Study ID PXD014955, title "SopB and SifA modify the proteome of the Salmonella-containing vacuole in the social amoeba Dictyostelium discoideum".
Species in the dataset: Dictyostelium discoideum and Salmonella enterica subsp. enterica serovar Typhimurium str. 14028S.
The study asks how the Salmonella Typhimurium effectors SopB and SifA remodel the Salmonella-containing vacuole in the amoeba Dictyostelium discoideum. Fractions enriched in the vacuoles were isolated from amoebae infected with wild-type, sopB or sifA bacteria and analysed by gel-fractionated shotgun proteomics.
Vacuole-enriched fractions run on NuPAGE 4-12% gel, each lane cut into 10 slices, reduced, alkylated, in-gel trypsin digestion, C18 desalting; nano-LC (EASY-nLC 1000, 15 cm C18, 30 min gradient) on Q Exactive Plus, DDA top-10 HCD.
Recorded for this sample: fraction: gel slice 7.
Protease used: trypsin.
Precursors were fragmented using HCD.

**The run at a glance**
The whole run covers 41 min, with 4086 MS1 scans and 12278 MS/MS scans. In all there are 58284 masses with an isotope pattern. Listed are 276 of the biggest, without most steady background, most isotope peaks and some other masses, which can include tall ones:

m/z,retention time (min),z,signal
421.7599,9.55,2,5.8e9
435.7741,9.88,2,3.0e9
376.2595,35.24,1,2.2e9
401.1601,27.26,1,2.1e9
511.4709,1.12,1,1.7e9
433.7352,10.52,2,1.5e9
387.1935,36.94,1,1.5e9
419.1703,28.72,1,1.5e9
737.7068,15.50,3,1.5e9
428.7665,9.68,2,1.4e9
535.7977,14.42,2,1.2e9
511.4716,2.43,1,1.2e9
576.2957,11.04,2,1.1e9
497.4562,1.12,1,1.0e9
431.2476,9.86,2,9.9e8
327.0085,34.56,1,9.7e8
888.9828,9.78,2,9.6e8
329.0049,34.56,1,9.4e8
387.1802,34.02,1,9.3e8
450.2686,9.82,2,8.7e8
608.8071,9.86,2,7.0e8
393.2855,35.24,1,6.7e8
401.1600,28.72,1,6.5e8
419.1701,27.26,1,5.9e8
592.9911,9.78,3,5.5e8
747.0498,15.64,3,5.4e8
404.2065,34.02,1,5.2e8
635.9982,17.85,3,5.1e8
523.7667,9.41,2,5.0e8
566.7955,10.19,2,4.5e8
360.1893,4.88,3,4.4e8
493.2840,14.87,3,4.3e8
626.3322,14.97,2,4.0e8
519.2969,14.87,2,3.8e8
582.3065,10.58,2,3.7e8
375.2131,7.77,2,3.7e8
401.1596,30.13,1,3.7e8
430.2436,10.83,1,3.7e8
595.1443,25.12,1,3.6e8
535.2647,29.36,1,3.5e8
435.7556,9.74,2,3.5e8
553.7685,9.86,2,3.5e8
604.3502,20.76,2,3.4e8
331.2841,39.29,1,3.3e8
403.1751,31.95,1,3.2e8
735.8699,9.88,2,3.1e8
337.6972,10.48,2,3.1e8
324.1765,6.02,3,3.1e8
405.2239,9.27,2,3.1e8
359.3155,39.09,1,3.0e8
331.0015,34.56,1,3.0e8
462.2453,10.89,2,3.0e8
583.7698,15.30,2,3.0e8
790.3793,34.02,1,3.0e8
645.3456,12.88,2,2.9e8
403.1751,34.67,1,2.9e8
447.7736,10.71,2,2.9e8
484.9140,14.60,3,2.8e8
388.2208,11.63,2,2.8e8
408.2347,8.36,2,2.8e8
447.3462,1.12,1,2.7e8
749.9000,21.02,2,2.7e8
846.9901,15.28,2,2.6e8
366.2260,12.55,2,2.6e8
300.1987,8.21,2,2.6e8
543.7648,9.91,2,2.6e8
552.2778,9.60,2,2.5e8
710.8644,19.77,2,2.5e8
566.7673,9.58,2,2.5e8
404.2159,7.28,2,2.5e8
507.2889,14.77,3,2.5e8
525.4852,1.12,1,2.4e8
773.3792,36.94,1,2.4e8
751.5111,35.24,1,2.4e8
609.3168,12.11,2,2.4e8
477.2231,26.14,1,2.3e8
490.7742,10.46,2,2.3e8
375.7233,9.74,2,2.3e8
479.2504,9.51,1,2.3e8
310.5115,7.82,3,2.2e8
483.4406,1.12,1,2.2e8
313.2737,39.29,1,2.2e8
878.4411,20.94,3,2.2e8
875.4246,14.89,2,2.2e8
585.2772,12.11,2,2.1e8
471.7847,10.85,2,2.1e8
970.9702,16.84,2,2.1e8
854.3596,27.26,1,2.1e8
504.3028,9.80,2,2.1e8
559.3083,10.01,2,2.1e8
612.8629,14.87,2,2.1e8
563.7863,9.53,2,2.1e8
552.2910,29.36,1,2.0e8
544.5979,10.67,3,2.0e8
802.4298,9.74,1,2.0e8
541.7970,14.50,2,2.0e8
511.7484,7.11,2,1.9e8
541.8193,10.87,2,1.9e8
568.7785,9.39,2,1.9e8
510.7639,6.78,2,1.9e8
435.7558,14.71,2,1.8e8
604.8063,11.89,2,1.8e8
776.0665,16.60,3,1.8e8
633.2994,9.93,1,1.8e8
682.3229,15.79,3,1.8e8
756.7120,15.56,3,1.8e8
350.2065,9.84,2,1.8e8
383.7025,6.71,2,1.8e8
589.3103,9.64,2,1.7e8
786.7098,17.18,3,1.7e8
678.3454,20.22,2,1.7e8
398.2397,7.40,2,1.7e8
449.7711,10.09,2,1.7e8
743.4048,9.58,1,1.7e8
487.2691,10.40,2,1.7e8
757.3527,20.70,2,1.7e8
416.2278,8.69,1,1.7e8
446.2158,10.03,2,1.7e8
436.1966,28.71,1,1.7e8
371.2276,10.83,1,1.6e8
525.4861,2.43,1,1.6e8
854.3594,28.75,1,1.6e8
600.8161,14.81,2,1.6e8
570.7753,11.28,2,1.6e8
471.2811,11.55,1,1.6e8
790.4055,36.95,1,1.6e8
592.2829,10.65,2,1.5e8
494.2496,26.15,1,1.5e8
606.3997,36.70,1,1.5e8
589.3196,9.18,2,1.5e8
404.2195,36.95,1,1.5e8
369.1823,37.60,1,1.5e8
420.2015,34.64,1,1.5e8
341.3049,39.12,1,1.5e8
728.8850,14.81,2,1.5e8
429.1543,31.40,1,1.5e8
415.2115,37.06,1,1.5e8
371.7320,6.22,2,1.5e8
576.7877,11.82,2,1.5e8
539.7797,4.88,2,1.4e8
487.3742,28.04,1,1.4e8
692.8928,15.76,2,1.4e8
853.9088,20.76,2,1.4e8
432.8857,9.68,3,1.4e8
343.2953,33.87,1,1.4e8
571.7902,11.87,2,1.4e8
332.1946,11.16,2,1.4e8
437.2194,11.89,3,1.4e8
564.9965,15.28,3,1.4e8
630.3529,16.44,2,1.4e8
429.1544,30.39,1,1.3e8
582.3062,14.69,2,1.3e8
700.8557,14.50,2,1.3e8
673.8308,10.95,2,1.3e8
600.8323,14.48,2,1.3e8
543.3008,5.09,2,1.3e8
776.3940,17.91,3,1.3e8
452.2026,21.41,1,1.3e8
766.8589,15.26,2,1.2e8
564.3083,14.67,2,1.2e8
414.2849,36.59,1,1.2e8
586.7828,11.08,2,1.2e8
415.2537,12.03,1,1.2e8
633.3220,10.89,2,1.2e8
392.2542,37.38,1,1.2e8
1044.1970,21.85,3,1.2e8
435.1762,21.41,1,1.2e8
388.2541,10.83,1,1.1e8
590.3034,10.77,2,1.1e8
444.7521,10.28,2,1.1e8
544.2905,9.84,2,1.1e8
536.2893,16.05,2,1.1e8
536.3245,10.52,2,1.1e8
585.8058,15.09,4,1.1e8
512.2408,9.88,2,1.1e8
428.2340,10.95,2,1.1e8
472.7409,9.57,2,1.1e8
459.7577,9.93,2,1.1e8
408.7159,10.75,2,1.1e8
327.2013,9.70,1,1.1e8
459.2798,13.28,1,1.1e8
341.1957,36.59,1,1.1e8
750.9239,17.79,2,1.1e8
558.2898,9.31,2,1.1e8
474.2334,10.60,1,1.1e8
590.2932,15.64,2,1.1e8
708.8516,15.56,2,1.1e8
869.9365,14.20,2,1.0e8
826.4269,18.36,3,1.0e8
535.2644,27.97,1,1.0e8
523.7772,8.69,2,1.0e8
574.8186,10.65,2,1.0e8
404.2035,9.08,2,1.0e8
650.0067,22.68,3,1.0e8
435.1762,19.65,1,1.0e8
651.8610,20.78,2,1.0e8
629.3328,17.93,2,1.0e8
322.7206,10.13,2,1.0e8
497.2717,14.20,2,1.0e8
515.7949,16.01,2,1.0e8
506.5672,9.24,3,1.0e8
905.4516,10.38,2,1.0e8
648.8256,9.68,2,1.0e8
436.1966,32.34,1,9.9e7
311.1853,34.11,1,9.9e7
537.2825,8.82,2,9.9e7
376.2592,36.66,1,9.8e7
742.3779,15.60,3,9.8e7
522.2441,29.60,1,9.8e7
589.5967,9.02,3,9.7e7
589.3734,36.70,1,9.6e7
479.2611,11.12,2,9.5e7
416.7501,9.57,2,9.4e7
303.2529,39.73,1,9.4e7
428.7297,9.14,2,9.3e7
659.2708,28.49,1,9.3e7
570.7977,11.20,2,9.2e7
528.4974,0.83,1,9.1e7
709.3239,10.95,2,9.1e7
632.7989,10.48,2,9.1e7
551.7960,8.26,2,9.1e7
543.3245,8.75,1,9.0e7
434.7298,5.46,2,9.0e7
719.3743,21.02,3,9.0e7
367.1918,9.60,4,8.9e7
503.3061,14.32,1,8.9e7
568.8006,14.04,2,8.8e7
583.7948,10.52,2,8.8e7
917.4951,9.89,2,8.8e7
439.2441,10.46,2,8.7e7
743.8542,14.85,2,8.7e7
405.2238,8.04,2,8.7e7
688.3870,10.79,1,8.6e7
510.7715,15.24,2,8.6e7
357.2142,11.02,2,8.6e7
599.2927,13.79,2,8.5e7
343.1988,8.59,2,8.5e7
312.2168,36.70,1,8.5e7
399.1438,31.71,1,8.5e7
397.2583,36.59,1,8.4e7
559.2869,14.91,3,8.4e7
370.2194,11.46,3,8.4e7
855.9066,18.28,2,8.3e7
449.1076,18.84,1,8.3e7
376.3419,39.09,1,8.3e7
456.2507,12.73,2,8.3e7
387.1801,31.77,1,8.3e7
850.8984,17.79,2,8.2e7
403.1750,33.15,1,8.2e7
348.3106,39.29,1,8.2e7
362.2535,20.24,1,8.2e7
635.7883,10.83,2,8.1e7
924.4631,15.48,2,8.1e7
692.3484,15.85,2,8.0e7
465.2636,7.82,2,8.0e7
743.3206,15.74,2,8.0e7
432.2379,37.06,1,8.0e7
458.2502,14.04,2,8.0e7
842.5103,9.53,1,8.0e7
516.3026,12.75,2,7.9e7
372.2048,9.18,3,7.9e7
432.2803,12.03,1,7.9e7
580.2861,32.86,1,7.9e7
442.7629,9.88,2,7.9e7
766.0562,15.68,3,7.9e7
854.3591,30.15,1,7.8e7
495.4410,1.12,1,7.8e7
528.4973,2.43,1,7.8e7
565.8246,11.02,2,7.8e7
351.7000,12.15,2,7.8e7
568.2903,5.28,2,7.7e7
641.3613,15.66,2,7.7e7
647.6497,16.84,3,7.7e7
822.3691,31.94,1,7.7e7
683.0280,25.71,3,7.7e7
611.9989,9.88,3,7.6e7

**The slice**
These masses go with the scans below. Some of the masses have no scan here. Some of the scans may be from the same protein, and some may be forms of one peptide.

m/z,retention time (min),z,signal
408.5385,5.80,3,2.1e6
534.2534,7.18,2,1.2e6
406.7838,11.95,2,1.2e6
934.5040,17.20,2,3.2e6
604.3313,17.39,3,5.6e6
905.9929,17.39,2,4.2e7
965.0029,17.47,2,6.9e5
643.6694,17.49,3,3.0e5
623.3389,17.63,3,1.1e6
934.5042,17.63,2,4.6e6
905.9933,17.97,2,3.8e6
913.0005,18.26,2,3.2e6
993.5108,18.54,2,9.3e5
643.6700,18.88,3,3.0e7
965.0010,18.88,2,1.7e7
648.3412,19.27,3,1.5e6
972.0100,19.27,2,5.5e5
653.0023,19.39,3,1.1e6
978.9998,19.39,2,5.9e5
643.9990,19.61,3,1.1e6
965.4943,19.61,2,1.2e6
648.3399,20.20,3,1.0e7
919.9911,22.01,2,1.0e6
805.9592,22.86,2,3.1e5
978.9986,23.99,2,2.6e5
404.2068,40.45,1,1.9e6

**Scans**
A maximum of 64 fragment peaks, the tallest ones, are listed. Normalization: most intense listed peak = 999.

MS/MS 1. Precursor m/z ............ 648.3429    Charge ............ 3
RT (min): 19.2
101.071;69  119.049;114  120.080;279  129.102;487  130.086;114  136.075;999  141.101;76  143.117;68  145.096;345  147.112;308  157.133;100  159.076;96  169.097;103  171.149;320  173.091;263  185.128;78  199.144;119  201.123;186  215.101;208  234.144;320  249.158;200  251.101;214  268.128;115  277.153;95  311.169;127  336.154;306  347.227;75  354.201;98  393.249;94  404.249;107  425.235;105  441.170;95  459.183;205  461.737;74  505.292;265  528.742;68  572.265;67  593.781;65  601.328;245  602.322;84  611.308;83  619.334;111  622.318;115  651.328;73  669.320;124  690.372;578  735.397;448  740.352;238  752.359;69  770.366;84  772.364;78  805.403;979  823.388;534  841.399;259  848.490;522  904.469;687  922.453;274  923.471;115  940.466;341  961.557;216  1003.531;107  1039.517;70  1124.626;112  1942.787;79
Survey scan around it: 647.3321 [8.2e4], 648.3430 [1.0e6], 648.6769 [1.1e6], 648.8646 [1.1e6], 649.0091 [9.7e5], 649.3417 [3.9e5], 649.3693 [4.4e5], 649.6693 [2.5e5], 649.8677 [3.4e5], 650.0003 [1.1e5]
Fragment ions: y8 805.403, y9 904.469, y7 690.372, b7-H2O 823.388, y1-H2O 129.102, b8 940.466, int VV-CO 171.149, y2 234.144, y1 147.112, b8-H2O 922.453, y5 505.292, b7 841.399, y6-H2O 601.328, b6 740.352, int VD 215.101, int E[+14.0157]WE 459.183, int TV 201.123, int PIE[+14.0157]WE 669.320, int VV 199.144, y1-NH3 130.086, y6 619.334, y10 1003.531, y4 404.249, b4 425.235, b2 169.097, int PIE[+14.0157] 354.201, int TG 159.076, int E[+14.0157]WE-H2O 441.170, y12^2 602.322, int PIE[+14.0157]WET 770.366, b5 611.308, a2 141.101, y3 347.227, b9 1039.517, int IE[+14.0157]WE 572.265
Candidate peptides:
- APIE[+14.0157]WETVVVDANTGISK (85%)

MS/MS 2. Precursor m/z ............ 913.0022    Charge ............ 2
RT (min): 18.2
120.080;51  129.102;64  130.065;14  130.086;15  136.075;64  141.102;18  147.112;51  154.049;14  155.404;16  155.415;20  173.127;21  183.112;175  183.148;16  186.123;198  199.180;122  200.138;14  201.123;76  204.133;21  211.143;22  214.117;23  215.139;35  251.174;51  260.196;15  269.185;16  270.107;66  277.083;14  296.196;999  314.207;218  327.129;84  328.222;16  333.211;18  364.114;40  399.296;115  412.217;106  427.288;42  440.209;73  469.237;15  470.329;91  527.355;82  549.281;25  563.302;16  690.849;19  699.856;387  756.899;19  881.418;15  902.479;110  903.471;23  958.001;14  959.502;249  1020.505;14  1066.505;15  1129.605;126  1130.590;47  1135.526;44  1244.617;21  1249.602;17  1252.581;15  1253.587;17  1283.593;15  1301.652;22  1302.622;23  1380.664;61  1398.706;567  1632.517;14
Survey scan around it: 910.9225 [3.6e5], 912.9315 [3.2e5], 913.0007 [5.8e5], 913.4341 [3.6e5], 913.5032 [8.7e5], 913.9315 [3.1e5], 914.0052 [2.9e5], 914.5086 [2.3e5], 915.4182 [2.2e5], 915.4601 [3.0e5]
Fragment ions: b3-H2O 296.196, y14 1398.706, y14^2 699.856, y9 959.502, b3 314.207, b2-H2O 183.112, y11 1129.605, a4 399.296, y8 902.479, int PGDG 327.129, b2 201.123, int PGDGI 440.209, int PGD 270.107, y1-H2O 129.102, y1 147.112, b4 427.288, int TL 215.139, y13 1301.652, int IP 211.143, a2 173.127, y14-H2O^2 690.849, y3 333.211, int IP-CO 183.148, int TLI 328.222, y5 563.302, y1-NH3 130.086
Candidate peptides:
- VTLIPGDGIGPEISE[+14.0157]SVK (60%)
- VTLIPGDGIGPE[+14.0157]ISESVK (25%)
Localization is not certain.

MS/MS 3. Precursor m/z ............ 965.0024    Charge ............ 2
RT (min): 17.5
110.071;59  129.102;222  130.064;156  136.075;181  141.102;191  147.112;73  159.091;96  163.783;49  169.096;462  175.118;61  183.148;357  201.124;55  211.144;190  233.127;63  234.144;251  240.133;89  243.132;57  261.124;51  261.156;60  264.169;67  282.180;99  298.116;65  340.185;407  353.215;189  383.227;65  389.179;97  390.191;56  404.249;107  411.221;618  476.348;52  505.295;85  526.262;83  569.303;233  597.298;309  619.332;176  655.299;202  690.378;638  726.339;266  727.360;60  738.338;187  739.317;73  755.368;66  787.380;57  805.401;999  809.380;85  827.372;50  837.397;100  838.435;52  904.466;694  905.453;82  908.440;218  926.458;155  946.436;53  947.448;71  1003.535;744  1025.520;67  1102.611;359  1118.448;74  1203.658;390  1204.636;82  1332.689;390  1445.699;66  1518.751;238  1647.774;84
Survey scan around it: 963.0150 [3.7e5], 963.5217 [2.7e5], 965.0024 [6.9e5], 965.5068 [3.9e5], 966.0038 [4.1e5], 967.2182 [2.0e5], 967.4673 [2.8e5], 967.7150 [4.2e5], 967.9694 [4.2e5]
Against scan 1, this peptide measures about 14.02 Da lighter. Recurring here: that scan's y2, y4, y5, y6, y7, y8, y9 and y10. Shifted by that mass: scan 1's b4 to 411.221, b5 to 597.298, b6 to 726.339, b8 to 926.458, b9 to 1025.520.
Fragment ions: y8 805.401, y10 1003.535, y9 904.466, y7 690.378, b4 411.221, b2 169.096, int PIE 340.185, y12 1203.658, y13 1332.689, y11 1102.611, int PI-CO 183.148, b5 597.298, b6 726.339, y2 234.144, y14 1518.751, a5 569.303, y1-H2O 129.102, b8-H2O 908.440, a2 141.102, int PI 211.144, y6 619.332, b8 926.458, y4 404.249, b3 282.180, immonium W 159.091, y5 505.295, b7-H2O 809.380, int PIEW 526.262, y1 147.112, b3-H2O 264.169, b9 1025.520, a4 383.227, y8-H2O 787.380, int IE 243.132, int TV 201.124
Candidate peptides:
- APIEWETVVVDANTGISK (99%)

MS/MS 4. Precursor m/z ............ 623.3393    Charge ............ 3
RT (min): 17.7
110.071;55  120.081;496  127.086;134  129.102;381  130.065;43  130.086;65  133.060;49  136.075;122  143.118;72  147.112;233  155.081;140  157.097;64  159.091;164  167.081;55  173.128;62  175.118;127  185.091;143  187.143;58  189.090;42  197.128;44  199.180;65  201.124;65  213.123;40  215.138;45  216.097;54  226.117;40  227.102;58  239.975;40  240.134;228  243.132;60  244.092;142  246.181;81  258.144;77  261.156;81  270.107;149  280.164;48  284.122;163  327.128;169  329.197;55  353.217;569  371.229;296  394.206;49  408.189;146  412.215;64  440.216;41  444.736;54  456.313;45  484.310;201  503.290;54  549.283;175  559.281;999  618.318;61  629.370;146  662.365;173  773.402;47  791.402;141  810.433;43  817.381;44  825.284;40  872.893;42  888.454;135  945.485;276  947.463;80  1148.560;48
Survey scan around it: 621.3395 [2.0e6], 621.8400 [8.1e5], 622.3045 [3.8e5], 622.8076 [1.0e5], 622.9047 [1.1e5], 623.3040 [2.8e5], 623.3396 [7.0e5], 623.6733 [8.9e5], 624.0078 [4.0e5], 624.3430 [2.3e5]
Fragment ions: b3-H2O 353.217, a1 129.102, b3 371.229, y9 945.485, y1 147.112, b2-H2O 240.134, b4 484.310, y5 549.283, y6 662.365, int PGDG 327.128, int GPE 284.122, int PGD 270.107, y7 791.402, y8 888.454, y2 246.181, b2 258.144, y1-NH3 130.086, b1 157.097, y8^2 444.736, y7-H2O 773.402, a4 456.313, b8 810.433
Candidate peptides:
- [+57.0215]-VTLIPGDGIGPEISESVK (90%)

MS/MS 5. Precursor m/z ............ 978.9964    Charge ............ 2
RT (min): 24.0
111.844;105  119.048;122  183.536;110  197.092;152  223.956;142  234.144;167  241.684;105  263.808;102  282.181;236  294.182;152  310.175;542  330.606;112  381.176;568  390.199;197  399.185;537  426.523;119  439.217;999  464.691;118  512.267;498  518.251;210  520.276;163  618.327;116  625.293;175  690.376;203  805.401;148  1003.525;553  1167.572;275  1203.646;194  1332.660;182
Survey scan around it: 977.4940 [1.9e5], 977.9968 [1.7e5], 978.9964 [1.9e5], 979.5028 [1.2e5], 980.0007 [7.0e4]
Relative to scan 3, this peptide measures about 27.99 Da heavier. Recurring here: scan 3's y2, y7, y8 and y12. Moved by the same mass: scan 3's b3 to 310.175, b4 to 439.217, b5 to 625.293.
Fragment ions: b4 439.217, b3 310.175, a3 282.181, y7 690.376, y12 1203.646, b5 625.293, y2 234.144, b2 197.092, y8 805.401
Candidate peptides:
- [+27.9949]-APIEWETVVVDANTGISK (90%)

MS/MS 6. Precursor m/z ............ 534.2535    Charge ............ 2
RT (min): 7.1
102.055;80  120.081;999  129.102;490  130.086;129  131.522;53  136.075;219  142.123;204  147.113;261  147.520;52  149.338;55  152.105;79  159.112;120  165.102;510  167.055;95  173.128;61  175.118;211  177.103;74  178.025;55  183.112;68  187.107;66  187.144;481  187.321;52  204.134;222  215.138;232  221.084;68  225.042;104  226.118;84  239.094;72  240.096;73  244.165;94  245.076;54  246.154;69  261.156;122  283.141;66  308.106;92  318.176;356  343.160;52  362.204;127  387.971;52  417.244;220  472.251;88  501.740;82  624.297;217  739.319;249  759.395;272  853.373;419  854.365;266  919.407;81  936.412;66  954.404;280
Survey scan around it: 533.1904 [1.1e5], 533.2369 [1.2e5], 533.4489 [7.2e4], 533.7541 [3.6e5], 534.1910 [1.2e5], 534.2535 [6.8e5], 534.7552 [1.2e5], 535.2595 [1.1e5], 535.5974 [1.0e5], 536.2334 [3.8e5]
Fragment ions: immonium F 120.081, y1-H2O 129.102, a2 187.144, y7 853.373, y8 954.404, y1 147.113, y6 739.319, b2 215.138, y5 624.297, y1-NH3 130.086, y3 362.204, y2 261.156, y8-H2O 936.412
Candidate peptides:
- LTNDFDTNK (99%)

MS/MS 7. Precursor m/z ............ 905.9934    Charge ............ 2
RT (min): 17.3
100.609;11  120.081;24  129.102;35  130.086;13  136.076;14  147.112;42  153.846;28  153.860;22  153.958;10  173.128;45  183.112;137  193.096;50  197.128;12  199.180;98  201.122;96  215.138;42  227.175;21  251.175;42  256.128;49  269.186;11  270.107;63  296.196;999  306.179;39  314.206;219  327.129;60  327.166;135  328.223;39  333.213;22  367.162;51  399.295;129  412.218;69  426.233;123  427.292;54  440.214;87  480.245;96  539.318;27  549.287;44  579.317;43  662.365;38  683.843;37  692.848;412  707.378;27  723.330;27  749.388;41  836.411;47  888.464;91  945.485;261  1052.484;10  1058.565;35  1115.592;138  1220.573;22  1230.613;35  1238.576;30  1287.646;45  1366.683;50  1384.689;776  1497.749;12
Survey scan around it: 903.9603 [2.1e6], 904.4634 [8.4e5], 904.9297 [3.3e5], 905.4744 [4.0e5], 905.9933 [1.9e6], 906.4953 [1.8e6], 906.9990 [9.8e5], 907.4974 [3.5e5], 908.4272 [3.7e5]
Compared with scan 4, the neutral mass is about 57.02 Da lighter. The peaks in common include scan 4's y1, y5, y6, y8 and y9. Moved by the same mass: scan 4's b2 to 201.122, b3 to 314.206, b4 to 427.292.
Fragment ions: b3-H2O 296.196, y14 1384.689, y14^2 692.848, y9 945.485, b3 314.206, y11 1115.592, b2-H2O 183.112, a4 399.295, int LI-CO 199.180, b2 201.122, y8 888.464, int PGDGI 440.214, int PGD 270.107, int PGDG 327.129, b4 427.292, y14-H2O 1366.683, y13 1287.646, a2 173.128, y5 549.287, y1 147.112, int TL 215.138, y15^2 749.388, int TLI 328.223, y6 662.365, y14-H2O^2 683.843, y1-H2O 129.102, y10 1058.565, y12 1230.613, y3 333.213, int LI 227.175, y1-NH3 130.086, int TL-H2O 197.128
Candidate peptides:
- VTLIPGDGIGPEISESVK (99%)

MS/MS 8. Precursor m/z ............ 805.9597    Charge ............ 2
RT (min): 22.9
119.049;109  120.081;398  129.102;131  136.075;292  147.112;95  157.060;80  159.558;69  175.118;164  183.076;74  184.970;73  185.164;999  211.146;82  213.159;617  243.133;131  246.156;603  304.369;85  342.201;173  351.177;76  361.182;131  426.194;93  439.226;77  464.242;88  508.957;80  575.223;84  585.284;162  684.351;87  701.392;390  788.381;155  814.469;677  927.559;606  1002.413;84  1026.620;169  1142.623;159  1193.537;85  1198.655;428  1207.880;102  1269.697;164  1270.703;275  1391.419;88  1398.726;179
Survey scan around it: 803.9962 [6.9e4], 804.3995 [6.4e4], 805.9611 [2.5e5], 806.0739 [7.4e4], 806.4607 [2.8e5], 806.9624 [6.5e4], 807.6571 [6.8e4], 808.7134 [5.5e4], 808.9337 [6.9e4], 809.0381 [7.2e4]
Fragment ions: a2 185.164, y7 814.469, b2 213.159, y8 927.559, y2 246.156, y6 701.392, b3 342.201, y9 1026.620, y1 175.118, y12 1269.697, b6 585.284, int IE 243.133, y3 361.182, b7 684.351
Candidate peptides:
- VIEAGDVILQVLDAR (99%)

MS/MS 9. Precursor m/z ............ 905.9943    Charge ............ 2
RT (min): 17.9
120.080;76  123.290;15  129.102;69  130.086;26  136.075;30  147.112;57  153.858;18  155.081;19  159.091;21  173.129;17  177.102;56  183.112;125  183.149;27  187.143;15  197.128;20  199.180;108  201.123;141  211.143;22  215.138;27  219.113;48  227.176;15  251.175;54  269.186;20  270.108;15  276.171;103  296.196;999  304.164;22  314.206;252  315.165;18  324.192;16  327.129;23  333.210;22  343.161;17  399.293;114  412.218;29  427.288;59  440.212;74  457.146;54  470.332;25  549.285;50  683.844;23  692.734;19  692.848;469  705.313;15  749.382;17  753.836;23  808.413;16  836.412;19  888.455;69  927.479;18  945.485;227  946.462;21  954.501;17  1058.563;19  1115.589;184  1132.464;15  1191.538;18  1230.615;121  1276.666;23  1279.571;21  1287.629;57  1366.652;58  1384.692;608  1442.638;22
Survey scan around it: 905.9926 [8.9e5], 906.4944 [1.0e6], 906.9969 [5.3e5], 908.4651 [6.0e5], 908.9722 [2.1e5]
The same precursor as scan 7. Recurring here: that scan's y9, y10, y11, y12, y13, y14, y14^2 and y15^2.
Fragment ions: b3-H2O 296.196, y14 1384.692, y14^2 692.848, b3 314.206, y9 945.485, y11 1115.589, b2 201.123, b2-H2O 183.112, y12 1230.615, a4 399.293, int LI-CO 199.180, int PGDGI 440.212, y1-H2O 129.102, y8 888.455, b4 427.288, y1 147.112, y13 1287.629, y5 549.285, int IP-CO 183.149, int TL 215.138, y1-NH3 130.086, int PGDG 327.129, y14-H2O^2 683.844, y3 333.210, int IP 211.143, int TL-H2O 197.128, int PG 155.081, y10 1058.563, y9-H2O 927.479, a2 173.129, y15^2 749.382, int GDGI 343.161, int TL-CO 187.143, int LI 227.176, int PGD 270.108
Candidate peptides:
- VTLIPGDGIGPEISESVK (99%)

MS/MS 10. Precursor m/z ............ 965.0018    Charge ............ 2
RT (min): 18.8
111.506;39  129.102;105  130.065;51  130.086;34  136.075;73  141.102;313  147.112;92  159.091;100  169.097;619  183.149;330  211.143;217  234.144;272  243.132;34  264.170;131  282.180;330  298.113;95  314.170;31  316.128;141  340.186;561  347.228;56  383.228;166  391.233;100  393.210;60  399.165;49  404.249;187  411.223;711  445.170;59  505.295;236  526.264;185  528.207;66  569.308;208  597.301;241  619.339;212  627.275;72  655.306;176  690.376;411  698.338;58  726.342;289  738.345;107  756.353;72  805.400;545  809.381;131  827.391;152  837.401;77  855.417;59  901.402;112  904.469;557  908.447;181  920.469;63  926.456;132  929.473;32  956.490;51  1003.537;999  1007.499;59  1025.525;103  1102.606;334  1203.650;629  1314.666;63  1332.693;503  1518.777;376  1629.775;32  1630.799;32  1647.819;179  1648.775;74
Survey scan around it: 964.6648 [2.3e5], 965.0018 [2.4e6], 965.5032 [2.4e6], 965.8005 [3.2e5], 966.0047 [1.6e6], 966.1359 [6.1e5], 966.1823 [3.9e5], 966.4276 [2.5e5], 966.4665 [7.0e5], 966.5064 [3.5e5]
Same precursor as scan 3. Recurring here: that scan's y7, y8, y9, y10, y11, y12, y13 and y14.
Fragment ions: y10 1003.537, b4 411.223, y12 1203.650, b2 169.097, int PIE 340.186, y9 904.469, y8 805.400, y13 1332.693, y7 690.376, y14 1518.777, y11 1102.606, b3 282.180, int PI-CO 183.149, a2 141.102, b6 726.342, y2 234.144, b5 597.301, y5 505.295, int PI 211.143, y6 619.339, a5 569.308, y4 404.249, int PIEW 526.264, b8-H2O 908.447, y15 1647.819, int PIEWE 655.306, a4 383.228, b7 827.391, int EW 316.128, b8 926.456, b7-H2O 809.381, b3-H2O 264.170, y1-H2O 129.102, b9 1025.525, immonium W 159.091, y1 147.112, int PIEWET 756.353, y17-H2O^2 920.469, b4-H2O 393.210, int EWE 445.170, y3 347.228, p-NH3^2 956.490, int IE 243.132, y1-NH3 130.086, y15-NH3 1630.799, y17^2 929.473, int VVD 314.170
Candidate peptides:
- APIEWETVVVDANTGISK (99%)

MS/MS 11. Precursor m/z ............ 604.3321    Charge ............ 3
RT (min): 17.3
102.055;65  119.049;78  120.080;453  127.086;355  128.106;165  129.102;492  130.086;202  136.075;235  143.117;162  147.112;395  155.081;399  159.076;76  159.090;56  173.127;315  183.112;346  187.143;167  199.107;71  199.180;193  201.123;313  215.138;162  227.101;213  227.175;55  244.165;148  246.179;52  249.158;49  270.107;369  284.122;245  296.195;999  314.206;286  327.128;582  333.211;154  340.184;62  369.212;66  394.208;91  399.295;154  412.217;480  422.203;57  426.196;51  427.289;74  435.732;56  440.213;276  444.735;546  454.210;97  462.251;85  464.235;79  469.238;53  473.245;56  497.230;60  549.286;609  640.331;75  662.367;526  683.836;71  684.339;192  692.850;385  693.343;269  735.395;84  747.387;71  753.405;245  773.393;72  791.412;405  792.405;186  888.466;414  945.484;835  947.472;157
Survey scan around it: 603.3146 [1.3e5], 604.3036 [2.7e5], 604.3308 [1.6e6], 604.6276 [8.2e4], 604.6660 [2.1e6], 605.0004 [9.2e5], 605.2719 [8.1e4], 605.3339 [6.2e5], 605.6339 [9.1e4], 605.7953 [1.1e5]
Same neutral mass as scan 9, in a different charge state. Shared peaks include scan 9's b3, b4, y1, y3, y5, y8, y9 and y14^2.
Fragment ions: b3-H2O 296.195, y9 945.484, y5 549.286, int PGDG 327.128, y8^2 444.735, y6 662.367, y1-H2O 129.102, y8 888.466, y7 791.412, int PG 155.081, y1 147.112, y14^2 692.850, int PGD 270.107, int PG-CO 127.086, b2-H2O 183.112, a2 173.127, b2 201.123, b3 314.206, int PGDGI 440.213, int GPE 284.122, b8 753.405, int PE 227.101, y1-NH3 130.086, int LI-CO 199.180, y14-NH3^2 684.339, int TL-CO 187.143, int TL 215.138, y3 333.211, a4 399.295, y4 462.251, b8-H2O 735.395, y9-H2O^2 464.235, b4 427.289, y7-H2O 773.393, y14-H2O^2 683.836, int PE-CO 199.107, immonium E 102.055, int PEI 340.184, int PGDGIG 497.230, y8-H2O^2 435.732, y9^2 473.245, int LI 227.175, y2 246.179
Candidate peptides:
- VTLIPGDGIGPEISESVK (99%)

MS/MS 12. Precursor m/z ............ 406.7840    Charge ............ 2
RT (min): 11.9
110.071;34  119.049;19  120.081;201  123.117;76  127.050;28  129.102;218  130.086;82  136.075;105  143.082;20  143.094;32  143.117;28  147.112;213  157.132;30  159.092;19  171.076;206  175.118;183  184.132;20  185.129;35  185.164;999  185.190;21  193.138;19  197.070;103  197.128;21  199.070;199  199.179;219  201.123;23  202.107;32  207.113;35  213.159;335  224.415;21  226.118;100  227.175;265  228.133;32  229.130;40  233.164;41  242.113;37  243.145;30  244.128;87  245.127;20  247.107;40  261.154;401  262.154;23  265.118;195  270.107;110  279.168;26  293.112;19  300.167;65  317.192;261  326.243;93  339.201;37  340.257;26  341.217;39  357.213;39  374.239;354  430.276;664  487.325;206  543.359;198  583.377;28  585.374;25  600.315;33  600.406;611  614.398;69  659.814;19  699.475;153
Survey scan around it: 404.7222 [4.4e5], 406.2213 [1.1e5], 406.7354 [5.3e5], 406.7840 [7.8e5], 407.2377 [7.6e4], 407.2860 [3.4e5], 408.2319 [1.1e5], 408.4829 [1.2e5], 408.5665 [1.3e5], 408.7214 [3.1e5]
Fragment ions: a2 185.164, y5 600.406, y2 261.154, y3 374.239, b2 213.159, int LI 227.175, int LI-CO 199.179, y1-H2O 129.102, y1 147.112, y4 487.325, y6 699.475, b3 326.243, y2-NH3 244.128, y1-NH3 130.086, int ILN 341.217, y3-NH3 357.213, int LN 228.133, y2-H2O 243.145, y5-NH3 583.377, int LIL 340.257
Candidate peptides:
- IVLILNK (99%)

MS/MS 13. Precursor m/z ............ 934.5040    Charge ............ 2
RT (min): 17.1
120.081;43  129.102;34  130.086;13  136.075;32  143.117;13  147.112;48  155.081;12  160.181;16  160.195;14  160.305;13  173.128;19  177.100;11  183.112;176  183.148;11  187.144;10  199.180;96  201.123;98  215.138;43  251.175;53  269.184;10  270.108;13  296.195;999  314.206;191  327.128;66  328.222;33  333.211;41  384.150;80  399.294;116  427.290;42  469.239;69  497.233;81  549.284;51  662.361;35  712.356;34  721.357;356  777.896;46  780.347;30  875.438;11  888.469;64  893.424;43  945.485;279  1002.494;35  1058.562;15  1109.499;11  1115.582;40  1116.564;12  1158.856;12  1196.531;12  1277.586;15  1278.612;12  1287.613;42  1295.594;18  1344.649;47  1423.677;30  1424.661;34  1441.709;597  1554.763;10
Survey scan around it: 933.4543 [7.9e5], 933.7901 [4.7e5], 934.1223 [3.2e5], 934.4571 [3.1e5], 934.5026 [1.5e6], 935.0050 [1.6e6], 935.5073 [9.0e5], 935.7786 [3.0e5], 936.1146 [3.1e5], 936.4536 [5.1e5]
The same neutral mass as scan 4, in a different charge state. A modification may sit on another residue here, which would move the fragments between the two sites. Recurring here: that scan's y1, y5, y6, y8 and y9.
Fragment ions: b3-H2O 296.195, y14 1441.709, y14^2 721.357, y9 945.485, b3 314.206, b2-H2O 183.112, a4 399.294, b2 201.123, int PGD[+57.0215]GI 497.233, int PGD[+57.0215]G 384.150, int PGD[+57.0215] 327.128, y8 888.469, y5 549.284, y1 147.112, y13 1344.649, y15^2 777.896, int TL 215.138, b4 427.290, y3 333.211, y11 1115.582, y6 662.361, y14-NH3 1424.661, y1-H2O 129.102, y14-H2O^2 712.356, int TLI 328.222, y14-H2O 1423.677, a2 173.128, y10 1058.562, y1-NH3 130.086, int PG 155.081, int TL-CO 187.144
Candidate peptides:
- VTLIPGD[+57.0215]GIGPEISESVK (75%)

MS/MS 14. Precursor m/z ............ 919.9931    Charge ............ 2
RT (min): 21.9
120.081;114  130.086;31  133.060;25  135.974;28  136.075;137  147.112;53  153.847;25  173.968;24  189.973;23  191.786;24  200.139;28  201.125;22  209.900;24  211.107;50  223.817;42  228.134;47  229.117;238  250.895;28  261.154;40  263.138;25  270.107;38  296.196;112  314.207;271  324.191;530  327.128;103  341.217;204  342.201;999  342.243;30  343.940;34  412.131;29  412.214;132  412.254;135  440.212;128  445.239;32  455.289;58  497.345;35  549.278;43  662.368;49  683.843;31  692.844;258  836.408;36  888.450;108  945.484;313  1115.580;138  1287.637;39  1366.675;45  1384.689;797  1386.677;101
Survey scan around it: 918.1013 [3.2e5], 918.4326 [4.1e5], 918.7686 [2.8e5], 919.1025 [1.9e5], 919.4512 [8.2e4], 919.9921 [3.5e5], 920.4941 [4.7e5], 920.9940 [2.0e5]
Against scan 11, this peptide measures about 28.00 Da heavier. Shared peaks include scan 11's y1, y6, y9 and y14^2. Shifted by that mass: scan 11's b2 to 229.117, b3 to 342.201, b4 to 455.289.
Fragment ions: b3 342.201, y14 1384.689, b3-H2O 324.191, y9 945.484, a3 314.207, y14^2 692.844, b2 229.117, y11 1115.580, int PGDGI 440.212, int PGDG 327.128, b4 455.289, y1 147.112, b2-H2O 211.107, y6 662.368, int GIG 228.134, y14-H2O 1366.675, y13 1287.637, int PGD 270.107, y14-H2O^2 683.843, y1-NH3 130.086, a2 201.125
Candidate peptides:
- [+27.9949]-VTLIPGDGIGPEISESVK (85%)

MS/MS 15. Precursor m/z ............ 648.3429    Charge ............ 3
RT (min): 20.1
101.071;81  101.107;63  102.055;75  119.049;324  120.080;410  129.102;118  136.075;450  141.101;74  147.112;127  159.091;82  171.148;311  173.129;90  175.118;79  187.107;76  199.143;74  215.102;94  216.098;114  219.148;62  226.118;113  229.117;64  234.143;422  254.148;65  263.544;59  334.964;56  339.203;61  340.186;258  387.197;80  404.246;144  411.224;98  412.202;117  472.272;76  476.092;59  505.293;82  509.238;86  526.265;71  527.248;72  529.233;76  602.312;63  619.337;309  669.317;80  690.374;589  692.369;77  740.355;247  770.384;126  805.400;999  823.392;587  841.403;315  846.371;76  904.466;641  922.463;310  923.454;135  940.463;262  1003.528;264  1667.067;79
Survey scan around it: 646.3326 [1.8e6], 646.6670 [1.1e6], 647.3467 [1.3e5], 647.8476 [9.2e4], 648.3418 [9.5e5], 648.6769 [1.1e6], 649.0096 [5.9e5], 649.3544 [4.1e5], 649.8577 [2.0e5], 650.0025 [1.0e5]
The same precursor as scan 1. A modification may sit on another residue here, which would move the fragments between the two sites. Shared peaks include scan 1's y2, y4, y5, y6, y7, y8, y9 and y10.
Fragment ions: y8 805.400, y9 904.466, y7 690.374, b7-H2O 823.392, y2 234.143, b7 841.403, int VV-CO 171.148, b8-H2O 922.463, y6 619.337, y10 1003.528, b8 940.463, int PIE 340.186, b6 740.355, y4 404.246, y1 147.112, y1-H2O 129.102, int NT 216.098, b4 411.224, int VD 215.102, y5 505.293, immonium W 159.091, int PIEWE[+14.0157] 669.317, int VD-CO 187.107, immonium E 102.055, a2 141.101, int VV 199.143, int PIEW 526.265, y6-NH3 602.312, immonium K 101.107
Candidate peptides:
- APIEWE[+14.0157]TVVVDANTGISK (75%)
- APIE[+14.0157]WETVVVDANTGISK (10%)
Localization is not certain.

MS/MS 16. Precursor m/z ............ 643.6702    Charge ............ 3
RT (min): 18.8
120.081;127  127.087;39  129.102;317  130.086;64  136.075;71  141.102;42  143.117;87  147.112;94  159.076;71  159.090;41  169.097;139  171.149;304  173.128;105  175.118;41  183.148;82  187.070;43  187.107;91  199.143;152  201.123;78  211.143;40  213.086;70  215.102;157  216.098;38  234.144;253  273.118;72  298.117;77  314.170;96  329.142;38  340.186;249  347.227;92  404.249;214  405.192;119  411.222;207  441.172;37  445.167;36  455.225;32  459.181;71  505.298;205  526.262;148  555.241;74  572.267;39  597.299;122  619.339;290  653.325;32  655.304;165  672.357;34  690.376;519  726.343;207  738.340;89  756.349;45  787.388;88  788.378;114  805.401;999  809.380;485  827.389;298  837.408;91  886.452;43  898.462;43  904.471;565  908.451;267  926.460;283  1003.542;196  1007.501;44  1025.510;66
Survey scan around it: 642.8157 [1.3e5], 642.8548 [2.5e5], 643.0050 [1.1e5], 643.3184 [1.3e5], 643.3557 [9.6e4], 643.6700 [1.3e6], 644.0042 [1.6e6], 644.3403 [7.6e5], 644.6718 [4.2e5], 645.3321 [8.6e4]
Same neutral mass as scan 10, at another charge and at about the same time. Recurring here: that scan's y3, y4, y5, y6, y7, y8, y9 and y10.
Fragment ions: y8 805.401, y9 904.471, y7 690.376, b7-H2O 809.380, y1-H2O 129.102, int VV-CO 171.149, b7 827.389, y6 619.339, b8 926.460, b8-H2O 908.451, y2 234.144, int PIE 340.186, y4 404.249, b6 726.343, b4 411.222, y5 505.298, y10 1003.542, int PIEWE 655.304, int VD 215.102, int VV 199.143, int PIEW 526.262, b2 169.097, b5 597.299, y8-NH3 788.378, int TV-CO 173.128, int VVD 314.170, y1 147.112, y3 347.227, int VD-CO 187.107, y8-H2O 787.388, int PI-CO 183.148, int TV 201.123, int NTG 273.118, int TG 159.076, y1-NH3 130.086, int PIEWET 756.349, int DA 187.070, a8 898.462, y9-H2O 886.452, a2 141.102, immonium W 159.090, int PI 211.143, int NT 216.098, int EWE 445.167
Candidate peptides:
- APIEWETVVVDANTGISK (99%)

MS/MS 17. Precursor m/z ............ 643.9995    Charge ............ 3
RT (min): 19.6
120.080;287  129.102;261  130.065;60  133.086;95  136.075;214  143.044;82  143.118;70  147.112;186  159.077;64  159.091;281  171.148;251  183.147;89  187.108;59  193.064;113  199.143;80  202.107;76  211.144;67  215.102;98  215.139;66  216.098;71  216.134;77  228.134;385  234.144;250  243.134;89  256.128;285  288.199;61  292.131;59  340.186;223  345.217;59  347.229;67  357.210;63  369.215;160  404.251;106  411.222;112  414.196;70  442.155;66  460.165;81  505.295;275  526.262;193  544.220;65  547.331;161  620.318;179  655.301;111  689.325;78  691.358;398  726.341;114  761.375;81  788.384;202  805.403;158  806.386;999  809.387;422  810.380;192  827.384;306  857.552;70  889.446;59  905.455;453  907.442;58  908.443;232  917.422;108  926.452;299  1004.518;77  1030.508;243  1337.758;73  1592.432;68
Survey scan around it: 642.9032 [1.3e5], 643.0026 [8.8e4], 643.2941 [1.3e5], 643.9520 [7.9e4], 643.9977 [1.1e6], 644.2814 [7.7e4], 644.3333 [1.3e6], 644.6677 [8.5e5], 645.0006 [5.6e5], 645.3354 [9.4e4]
Relative to scan 3, the neutral mass is about 0.99 Da heavier. Shared peaks include that scan's b4, b6, b8, y1, y2, y4 and y5. Moved by the same mass: scan 3's y6 to 620.318, y7 to 691.358, y8 to 806.386, y9 to 905.455, y10 to 1004.518.
Fragment ions: y8 806.386, y9 905.455, b7-H2O 809.387, y7 691.358, b7 827.384, b8 926.452, immonium W 159.091, y5 505.295, y1-H2O 129.102, int VV-CO 171.148, y2 234.144, b8-H2O 908.443, int PIE 340.186, y8-H2O 788.384, int PIEW 526.262, y1 147.112, y6 620.318, b6 726.341, b4 411.222, int PIEWE 655.301, y4 404.251, int VD 215.102, int IE 243.134, int PI-CO 183.147, int VV 199.143, y10 1004.518, y2-H2O 216.134, int PI 211.144, y3 347.229, int IE-CO 215.139, int TG 159.077, int VD-CO 187.108
Candidate peptides:
- APIEWETVVVDAN[+0.9840]TGISK (99%)

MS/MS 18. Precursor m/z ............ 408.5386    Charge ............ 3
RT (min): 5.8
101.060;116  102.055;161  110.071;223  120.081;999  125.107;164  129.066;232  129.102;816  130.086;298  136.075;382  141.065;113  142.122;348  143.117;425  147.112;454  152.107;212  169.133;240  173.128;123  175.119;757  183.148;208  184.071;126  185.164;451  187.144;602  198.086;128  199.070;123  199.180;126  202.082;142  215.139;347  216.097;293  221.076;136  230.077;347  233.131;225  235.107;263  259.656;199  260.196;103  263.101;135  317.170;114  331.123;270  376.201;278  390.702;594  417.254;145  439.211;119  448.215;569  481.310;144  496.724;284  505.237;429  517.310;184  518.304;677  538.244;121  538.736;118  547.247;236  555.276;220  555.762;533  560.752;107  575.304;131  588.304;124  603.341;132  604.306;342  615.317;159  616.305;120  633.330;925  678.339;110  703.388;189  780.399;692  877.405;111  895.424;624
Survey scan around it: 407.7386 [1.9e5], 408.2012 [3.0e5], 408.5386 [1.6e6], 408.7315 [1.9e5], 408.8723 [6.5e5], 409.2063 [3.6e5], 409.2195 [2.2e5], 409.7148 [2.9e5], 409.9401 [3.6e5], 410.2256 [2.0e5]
Relative to scan 6, this peptide measures about 156.10 Da heavier. Recurring here: that scan's b2. Moved by the same mass: scan 6's y2 to 417.254 (y3 here), y3 to 518.304 (y4 here), y5 to 780.399 (y6 here), y6 to 895.424 (y7 here).
Fragment ions: immonium F 120.081, y5 633.330, y1 175.119, y6 780.399, y4 518.304, y7 895.424, a2 187.144, y6^2 390.702, y7^2 448.215, y9^2 555.762, y8^2 505.237, b2 215.139, int ND 230.077, int TN 216.097, y8-NH3^2 496.724, int TND 331.123, int DF-CO 235.107, y9-NH3^2 547.247, y4^2 259.656, y5-H2O 615.317, y3 417.254, int ND-CO 202.082, int DF 263.101, int TN-H2O 198.086, y5-NH3 616.305, y7-H2O^2 439.211, y5^2 317.170
Candidate peptides:
- LTNDFDTNKR (99%)

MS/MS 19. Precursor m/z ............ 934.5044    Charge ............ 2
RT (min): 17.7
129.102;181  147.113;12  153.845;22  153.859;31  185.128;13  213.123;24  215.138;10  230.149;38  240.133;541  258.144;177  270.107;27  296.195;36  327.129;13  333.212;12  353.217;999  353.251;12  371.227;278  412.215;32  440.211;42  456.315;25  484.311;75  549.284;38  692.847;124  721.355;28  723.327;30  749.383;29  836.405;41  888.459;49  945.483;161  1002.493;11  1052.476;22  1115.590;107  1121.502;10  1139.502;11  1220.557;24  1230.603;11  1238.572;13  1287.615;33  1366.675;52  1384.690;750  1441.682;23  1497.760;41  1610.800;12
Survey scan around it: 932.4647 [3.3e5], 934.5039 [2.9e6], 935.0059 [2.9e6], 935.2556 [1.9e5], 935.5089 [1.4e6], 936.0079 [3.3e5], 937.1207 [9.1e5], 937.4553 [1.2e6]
The same neutral mass as scan 4, in a different charge state and at about the same time. The peaks in common include scan 4's b2, b3, b4, y1, y5, y8 and y9.
Fragment ions: b3-H2O 353.217, y14 1384.690, b2-H2O 240.133, b3 371.227, a1 129.102, b2 258.144, y9 945.483, y14^2 692.847, y11 1115.590, b4 484.311, y14-H2O 1366.675, y8 888.459, int PGDGI 440.211, y15 1497.760, y5 549.284, a2 230.149, y15^2 749.383, int PGD 270.107, a4 456.315, int PGDG 327.129, y1 147.113, y3 333.212, y12 1230.603, int TL 215.138
Candidate peptides:
- [+57.0215]-VTLIPGDGIGPEISESVK (70%)

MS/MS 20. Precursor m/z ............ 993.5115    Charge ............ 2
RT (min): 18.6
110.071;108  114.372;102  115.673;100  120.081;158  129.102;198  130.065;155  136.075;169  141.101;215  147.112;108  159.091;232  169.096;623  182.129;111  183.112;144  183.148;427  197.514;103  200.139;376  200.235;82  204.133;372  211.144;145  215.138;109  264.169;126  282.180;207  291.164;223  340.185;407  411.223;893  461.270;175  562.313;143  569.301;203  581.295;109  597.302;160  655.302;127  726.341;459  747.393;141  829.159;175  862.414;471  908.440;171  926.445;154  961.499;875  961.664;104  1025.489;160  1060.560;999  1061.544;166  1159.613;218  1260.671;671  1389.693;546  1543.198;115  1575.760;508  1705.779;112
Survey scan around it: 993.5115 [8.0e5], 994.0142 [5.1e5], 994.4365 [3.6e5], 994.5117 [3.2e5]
Fragment ions: no assignments
Candidate peptides: no confident match

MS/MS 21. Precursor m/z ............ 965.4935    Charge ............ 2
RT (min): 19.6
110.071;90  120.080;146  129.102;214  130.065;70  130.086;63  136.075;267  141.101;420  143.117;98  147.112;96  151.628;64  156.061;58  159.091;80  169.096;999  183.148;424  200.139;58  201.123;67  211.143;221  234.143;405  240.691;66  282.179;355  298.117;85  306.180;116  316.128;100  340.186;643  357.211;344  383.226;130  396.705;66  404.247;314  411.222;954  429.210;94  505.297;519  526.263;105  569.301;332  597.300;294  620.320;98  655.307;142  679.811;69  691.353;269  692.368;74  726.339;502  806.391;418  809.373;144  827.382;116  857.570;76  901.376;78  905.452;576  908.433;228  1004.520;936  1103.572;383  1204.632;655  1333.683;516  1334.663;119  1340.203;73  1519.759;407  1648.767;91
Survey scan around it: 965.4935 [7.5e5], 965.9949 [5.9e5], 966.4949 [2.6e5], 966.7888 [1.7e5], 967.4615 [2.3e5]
Same neutral mass as scan 17, at another charge and at about the same time. Recurring here: that scan's y2, y4, y5, y6, y7, y8, y9 and y10.
Fragment ions: b2 169.096, b4 411.222, y10 1004.520, y12 1204.632, int PIE 340.186, y9 905.452, y5 505.297, y13 1333.683, b6 726.339, int PI-CO 183.148, a2 141.101, y8 806.391, y14 1519.759, y2 234.143, b3 282.179, a5 569.301, y4 404.247, b5 597.300, y7 691.353, b8-H2O 908.433, int PI 211.143, y1-H2O 129.102, b7-H2O 809.373, int PIEWE 655.307, a4 383.226, b7 827.382, int PIEW 526.263, int EW 316.128, y6 620.320, y1 147.112, int IEW 429.210, int EW-H2O 298.117, immonium W 159.091, int TV 201.123, y1-NH3 130.086
Candidate peptides:
- APIEWETVVVDAN[+0.9840]TGISK (99%)

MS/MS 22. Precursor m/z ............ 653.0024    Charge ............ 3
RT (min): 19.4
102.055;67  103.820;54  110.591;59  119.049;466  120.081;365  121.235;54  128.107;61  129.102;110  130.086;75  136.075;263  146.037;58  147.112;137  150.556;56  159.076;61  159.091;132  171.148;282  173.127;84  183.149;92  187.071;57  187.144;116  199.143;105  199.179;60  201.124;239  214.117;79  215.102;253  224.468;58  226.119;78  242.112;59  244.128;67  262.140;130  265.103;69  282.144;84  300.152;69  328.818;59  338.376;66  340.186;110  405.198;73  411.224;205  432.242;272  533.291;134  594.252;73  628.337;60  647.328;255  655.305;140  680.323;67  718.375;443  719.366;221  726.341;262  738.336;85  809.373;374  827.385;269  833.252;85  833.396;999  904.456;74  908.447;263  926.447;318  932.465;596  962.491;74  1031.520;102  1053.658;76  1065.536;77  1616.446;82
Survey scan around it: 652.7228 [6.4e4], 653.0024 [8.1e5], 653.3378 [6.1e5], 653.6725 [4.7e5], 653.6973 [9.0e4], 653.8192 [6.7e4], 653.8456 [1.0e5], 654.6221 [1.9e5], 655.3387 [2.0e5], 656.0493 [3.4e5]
Against scan 3, this peptide measures about 28.00 Da heavier. Recurring here: scan 3's b4, b6, b8 and y1. Moved by the same mass: that scan's y2 to 262.140, y4 to 432.242, y5 to 533.291, y6 to 647.328, y7 to 718.375.
Fragment ions: y8 833.396, y9 932.465, y7 718.375, b7-H2O 809.373, b8 926.447, int VV-CO 171.148, y4 432.242, b7 827.385, b8-H2O 908.447, b6 726.341, y6 647.328, int VD 215.102, int TV 201.124, b4 411.224, int PIEWE 655.305, y1 147.112, y5 533.291, immonium W 159.091, y2 262.140, int PIE 340.186, y1-H2O 129.102, int VV 199.143, y10 1031.520, int TV-CO 173.127, y1-NH3 130.086, y2-H2O 244.128, immonium E 102.055, int TG 159.076, int DA 187.071
Candidate peptides:
- APIEWETVVVDANTGIS[+27.9949]K (90%)

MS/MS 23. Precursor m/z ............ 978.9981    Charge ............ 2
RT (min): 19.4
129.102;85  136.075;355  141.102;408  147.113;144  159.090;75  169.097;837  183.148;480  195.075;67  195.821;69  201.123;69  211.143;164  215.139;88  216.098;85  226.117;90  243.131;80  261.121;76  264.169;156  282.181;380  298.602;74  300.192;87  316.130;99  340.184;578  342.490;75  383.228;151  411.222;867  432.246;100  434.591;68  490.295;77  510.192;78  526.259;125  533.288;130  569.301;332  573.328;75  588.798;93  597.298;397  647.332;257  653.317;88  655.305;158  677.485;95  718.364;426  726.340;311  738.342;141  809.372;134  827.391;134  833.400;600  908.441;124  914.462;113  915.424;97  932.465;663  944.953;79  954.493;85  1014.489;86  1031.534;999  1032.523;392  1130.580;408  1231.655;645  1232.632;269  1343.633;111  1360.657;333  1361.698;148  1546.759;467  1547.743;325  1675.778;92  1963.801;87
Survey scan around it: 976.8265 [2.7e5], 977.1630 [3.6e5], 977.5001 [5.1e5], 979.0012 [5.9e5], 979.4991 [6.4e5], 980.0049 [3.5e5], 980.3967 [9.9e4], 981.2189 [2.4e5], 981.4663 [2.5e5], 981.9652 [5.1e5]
Same neutral mass as scan 22, in a different charge state and at about the same time. Shared peaks include scan 22's y1, y4, y5, y6, y7, y8, y9 and y10.
Fragment ions: y10 1031.534, b4 411.222, b2 169.097, y9 932.465, y12 1231.655, y8 833.400, int PIE 340.184, int PI-CO 183.148, y14 1546.759, y7 718.364, a2 141.102, b5 597.298, b3 282.181, b6 726.340, y6 647.332, int PI 211.143, int PIEWE 655.305, b3-H2O 264.169, a4 383.228, y1 147.113, b7 827.391, b7-H2O 809.372, y5 533.288, b8-H2O 908.441, y9-H2O 914.462, y4 432.246, int EW 316.130, y9-NH3 915.424, int IE-CO 215.139, int TVV 300.192, int NT 216.098, y1-H2O 129.102, int IE 243.131, immonium W 159.090, int TV 201.123
Candidate peptides:
- APIEWETVVVDANTGIS[+27.9949]K (80%)
- APIEWETVVVDANT[+27.9949]GISK (5%)
Localization is not certain.

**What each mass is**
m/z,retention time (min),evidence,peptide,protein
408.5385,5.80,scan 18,LTNDFDTNKR,rps17
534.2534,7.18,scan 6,LTNDFDTNK,rps17
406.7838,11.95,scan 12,IVLILNK,gnl3
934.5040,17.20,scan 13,VTLIPGD[+57.0215]GIGPEISESVK (uncertain),"idhA, if the peptide is right"
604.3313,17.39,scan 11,VTLIPGDGIGPEISESVK,idhA
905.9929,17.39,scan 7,VTLIPGDGIGPEISESVK,idhA
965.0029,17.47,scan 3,APIEWETVVVDANTGISK,idhA
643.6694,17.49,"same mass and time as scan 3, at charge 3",APIEWETVVVDANTGISK,idhA
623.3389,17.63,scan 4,[+57.0215]-VTLIPGDGIGPEISESVK,idhA
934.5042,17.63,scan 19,[+57.0215]-VTLIPGDGIGPEISESVK (uncertain),"idhA, if the peptide is right"
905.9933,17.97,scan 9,VTLIPGDGIGPEISESVK,idhA
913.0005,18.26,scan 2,VTLIPGDGIGPEISE[+14.0157]SVK (site uncertain),idhA
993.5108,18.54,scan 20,unassigned,-
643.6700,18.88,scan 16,APIEWETVVVDANTGISK,idhA
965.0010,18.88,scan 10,APIEWETVVVDANTGISK,idhA
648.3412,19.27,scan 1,APIE[+14.0157]WETVVVDANTGISK,idhA
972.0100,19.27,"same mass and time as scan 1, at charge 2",APIE[+14.0157]WETVVVDANTGISK,idhA
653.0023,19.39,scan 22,APIEWETVVVDANTGIS[+27.9949]K,idhA
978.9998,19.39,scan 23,APIEWETVVVDANTGIS[+27.9949]K (site uncertain),idhA
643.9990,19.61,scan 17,APIEWETVVVDAN[+0.9840]TGISK,idhA
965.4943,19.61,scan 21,APIEWETVVVDAN[+0.9840]TGISK,idhA
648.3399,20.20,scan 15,APIEWE[+14.0157]TVVVDANTGISK (site uncertain),idhA
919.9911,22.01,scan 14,[+27.9949]-VTLIPGDGIGPEISESVK,idhA
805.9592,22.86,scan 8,VIEAGDVILQVLDAR,gnl3
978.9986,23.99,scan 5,[+27.9949]-APIEWETVVVDANTGISK,idhA
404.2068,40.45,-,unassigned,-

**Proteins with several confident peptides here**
- Scans 1, 2, 3, 4, 5, 7, 9, 10, 11, 14, 15, 16, 17, 21, 22 and 23: 2 peptides of Isocitrate dehydrogenase [NAD] regulatory subunit A, mitochondrial (idhA, Q55BI2). These scans cover residues 26-43 and 51-68 of its 354 residues. Scans 13 and 19 may belong here too.
- Scans 6 and 18: 2 peptides of Small ribosomal subunit protein eS17 (rps17, P42520). These scans cover residues 24-33 of its 135 residues.
- Scans 8 and 12: 2 peptides of Guanine nucleotide-binding protein-like 3 homolog (gnl3, Q54KS4). These scans cover residues 141-155 and 178-184 of its 615 residues.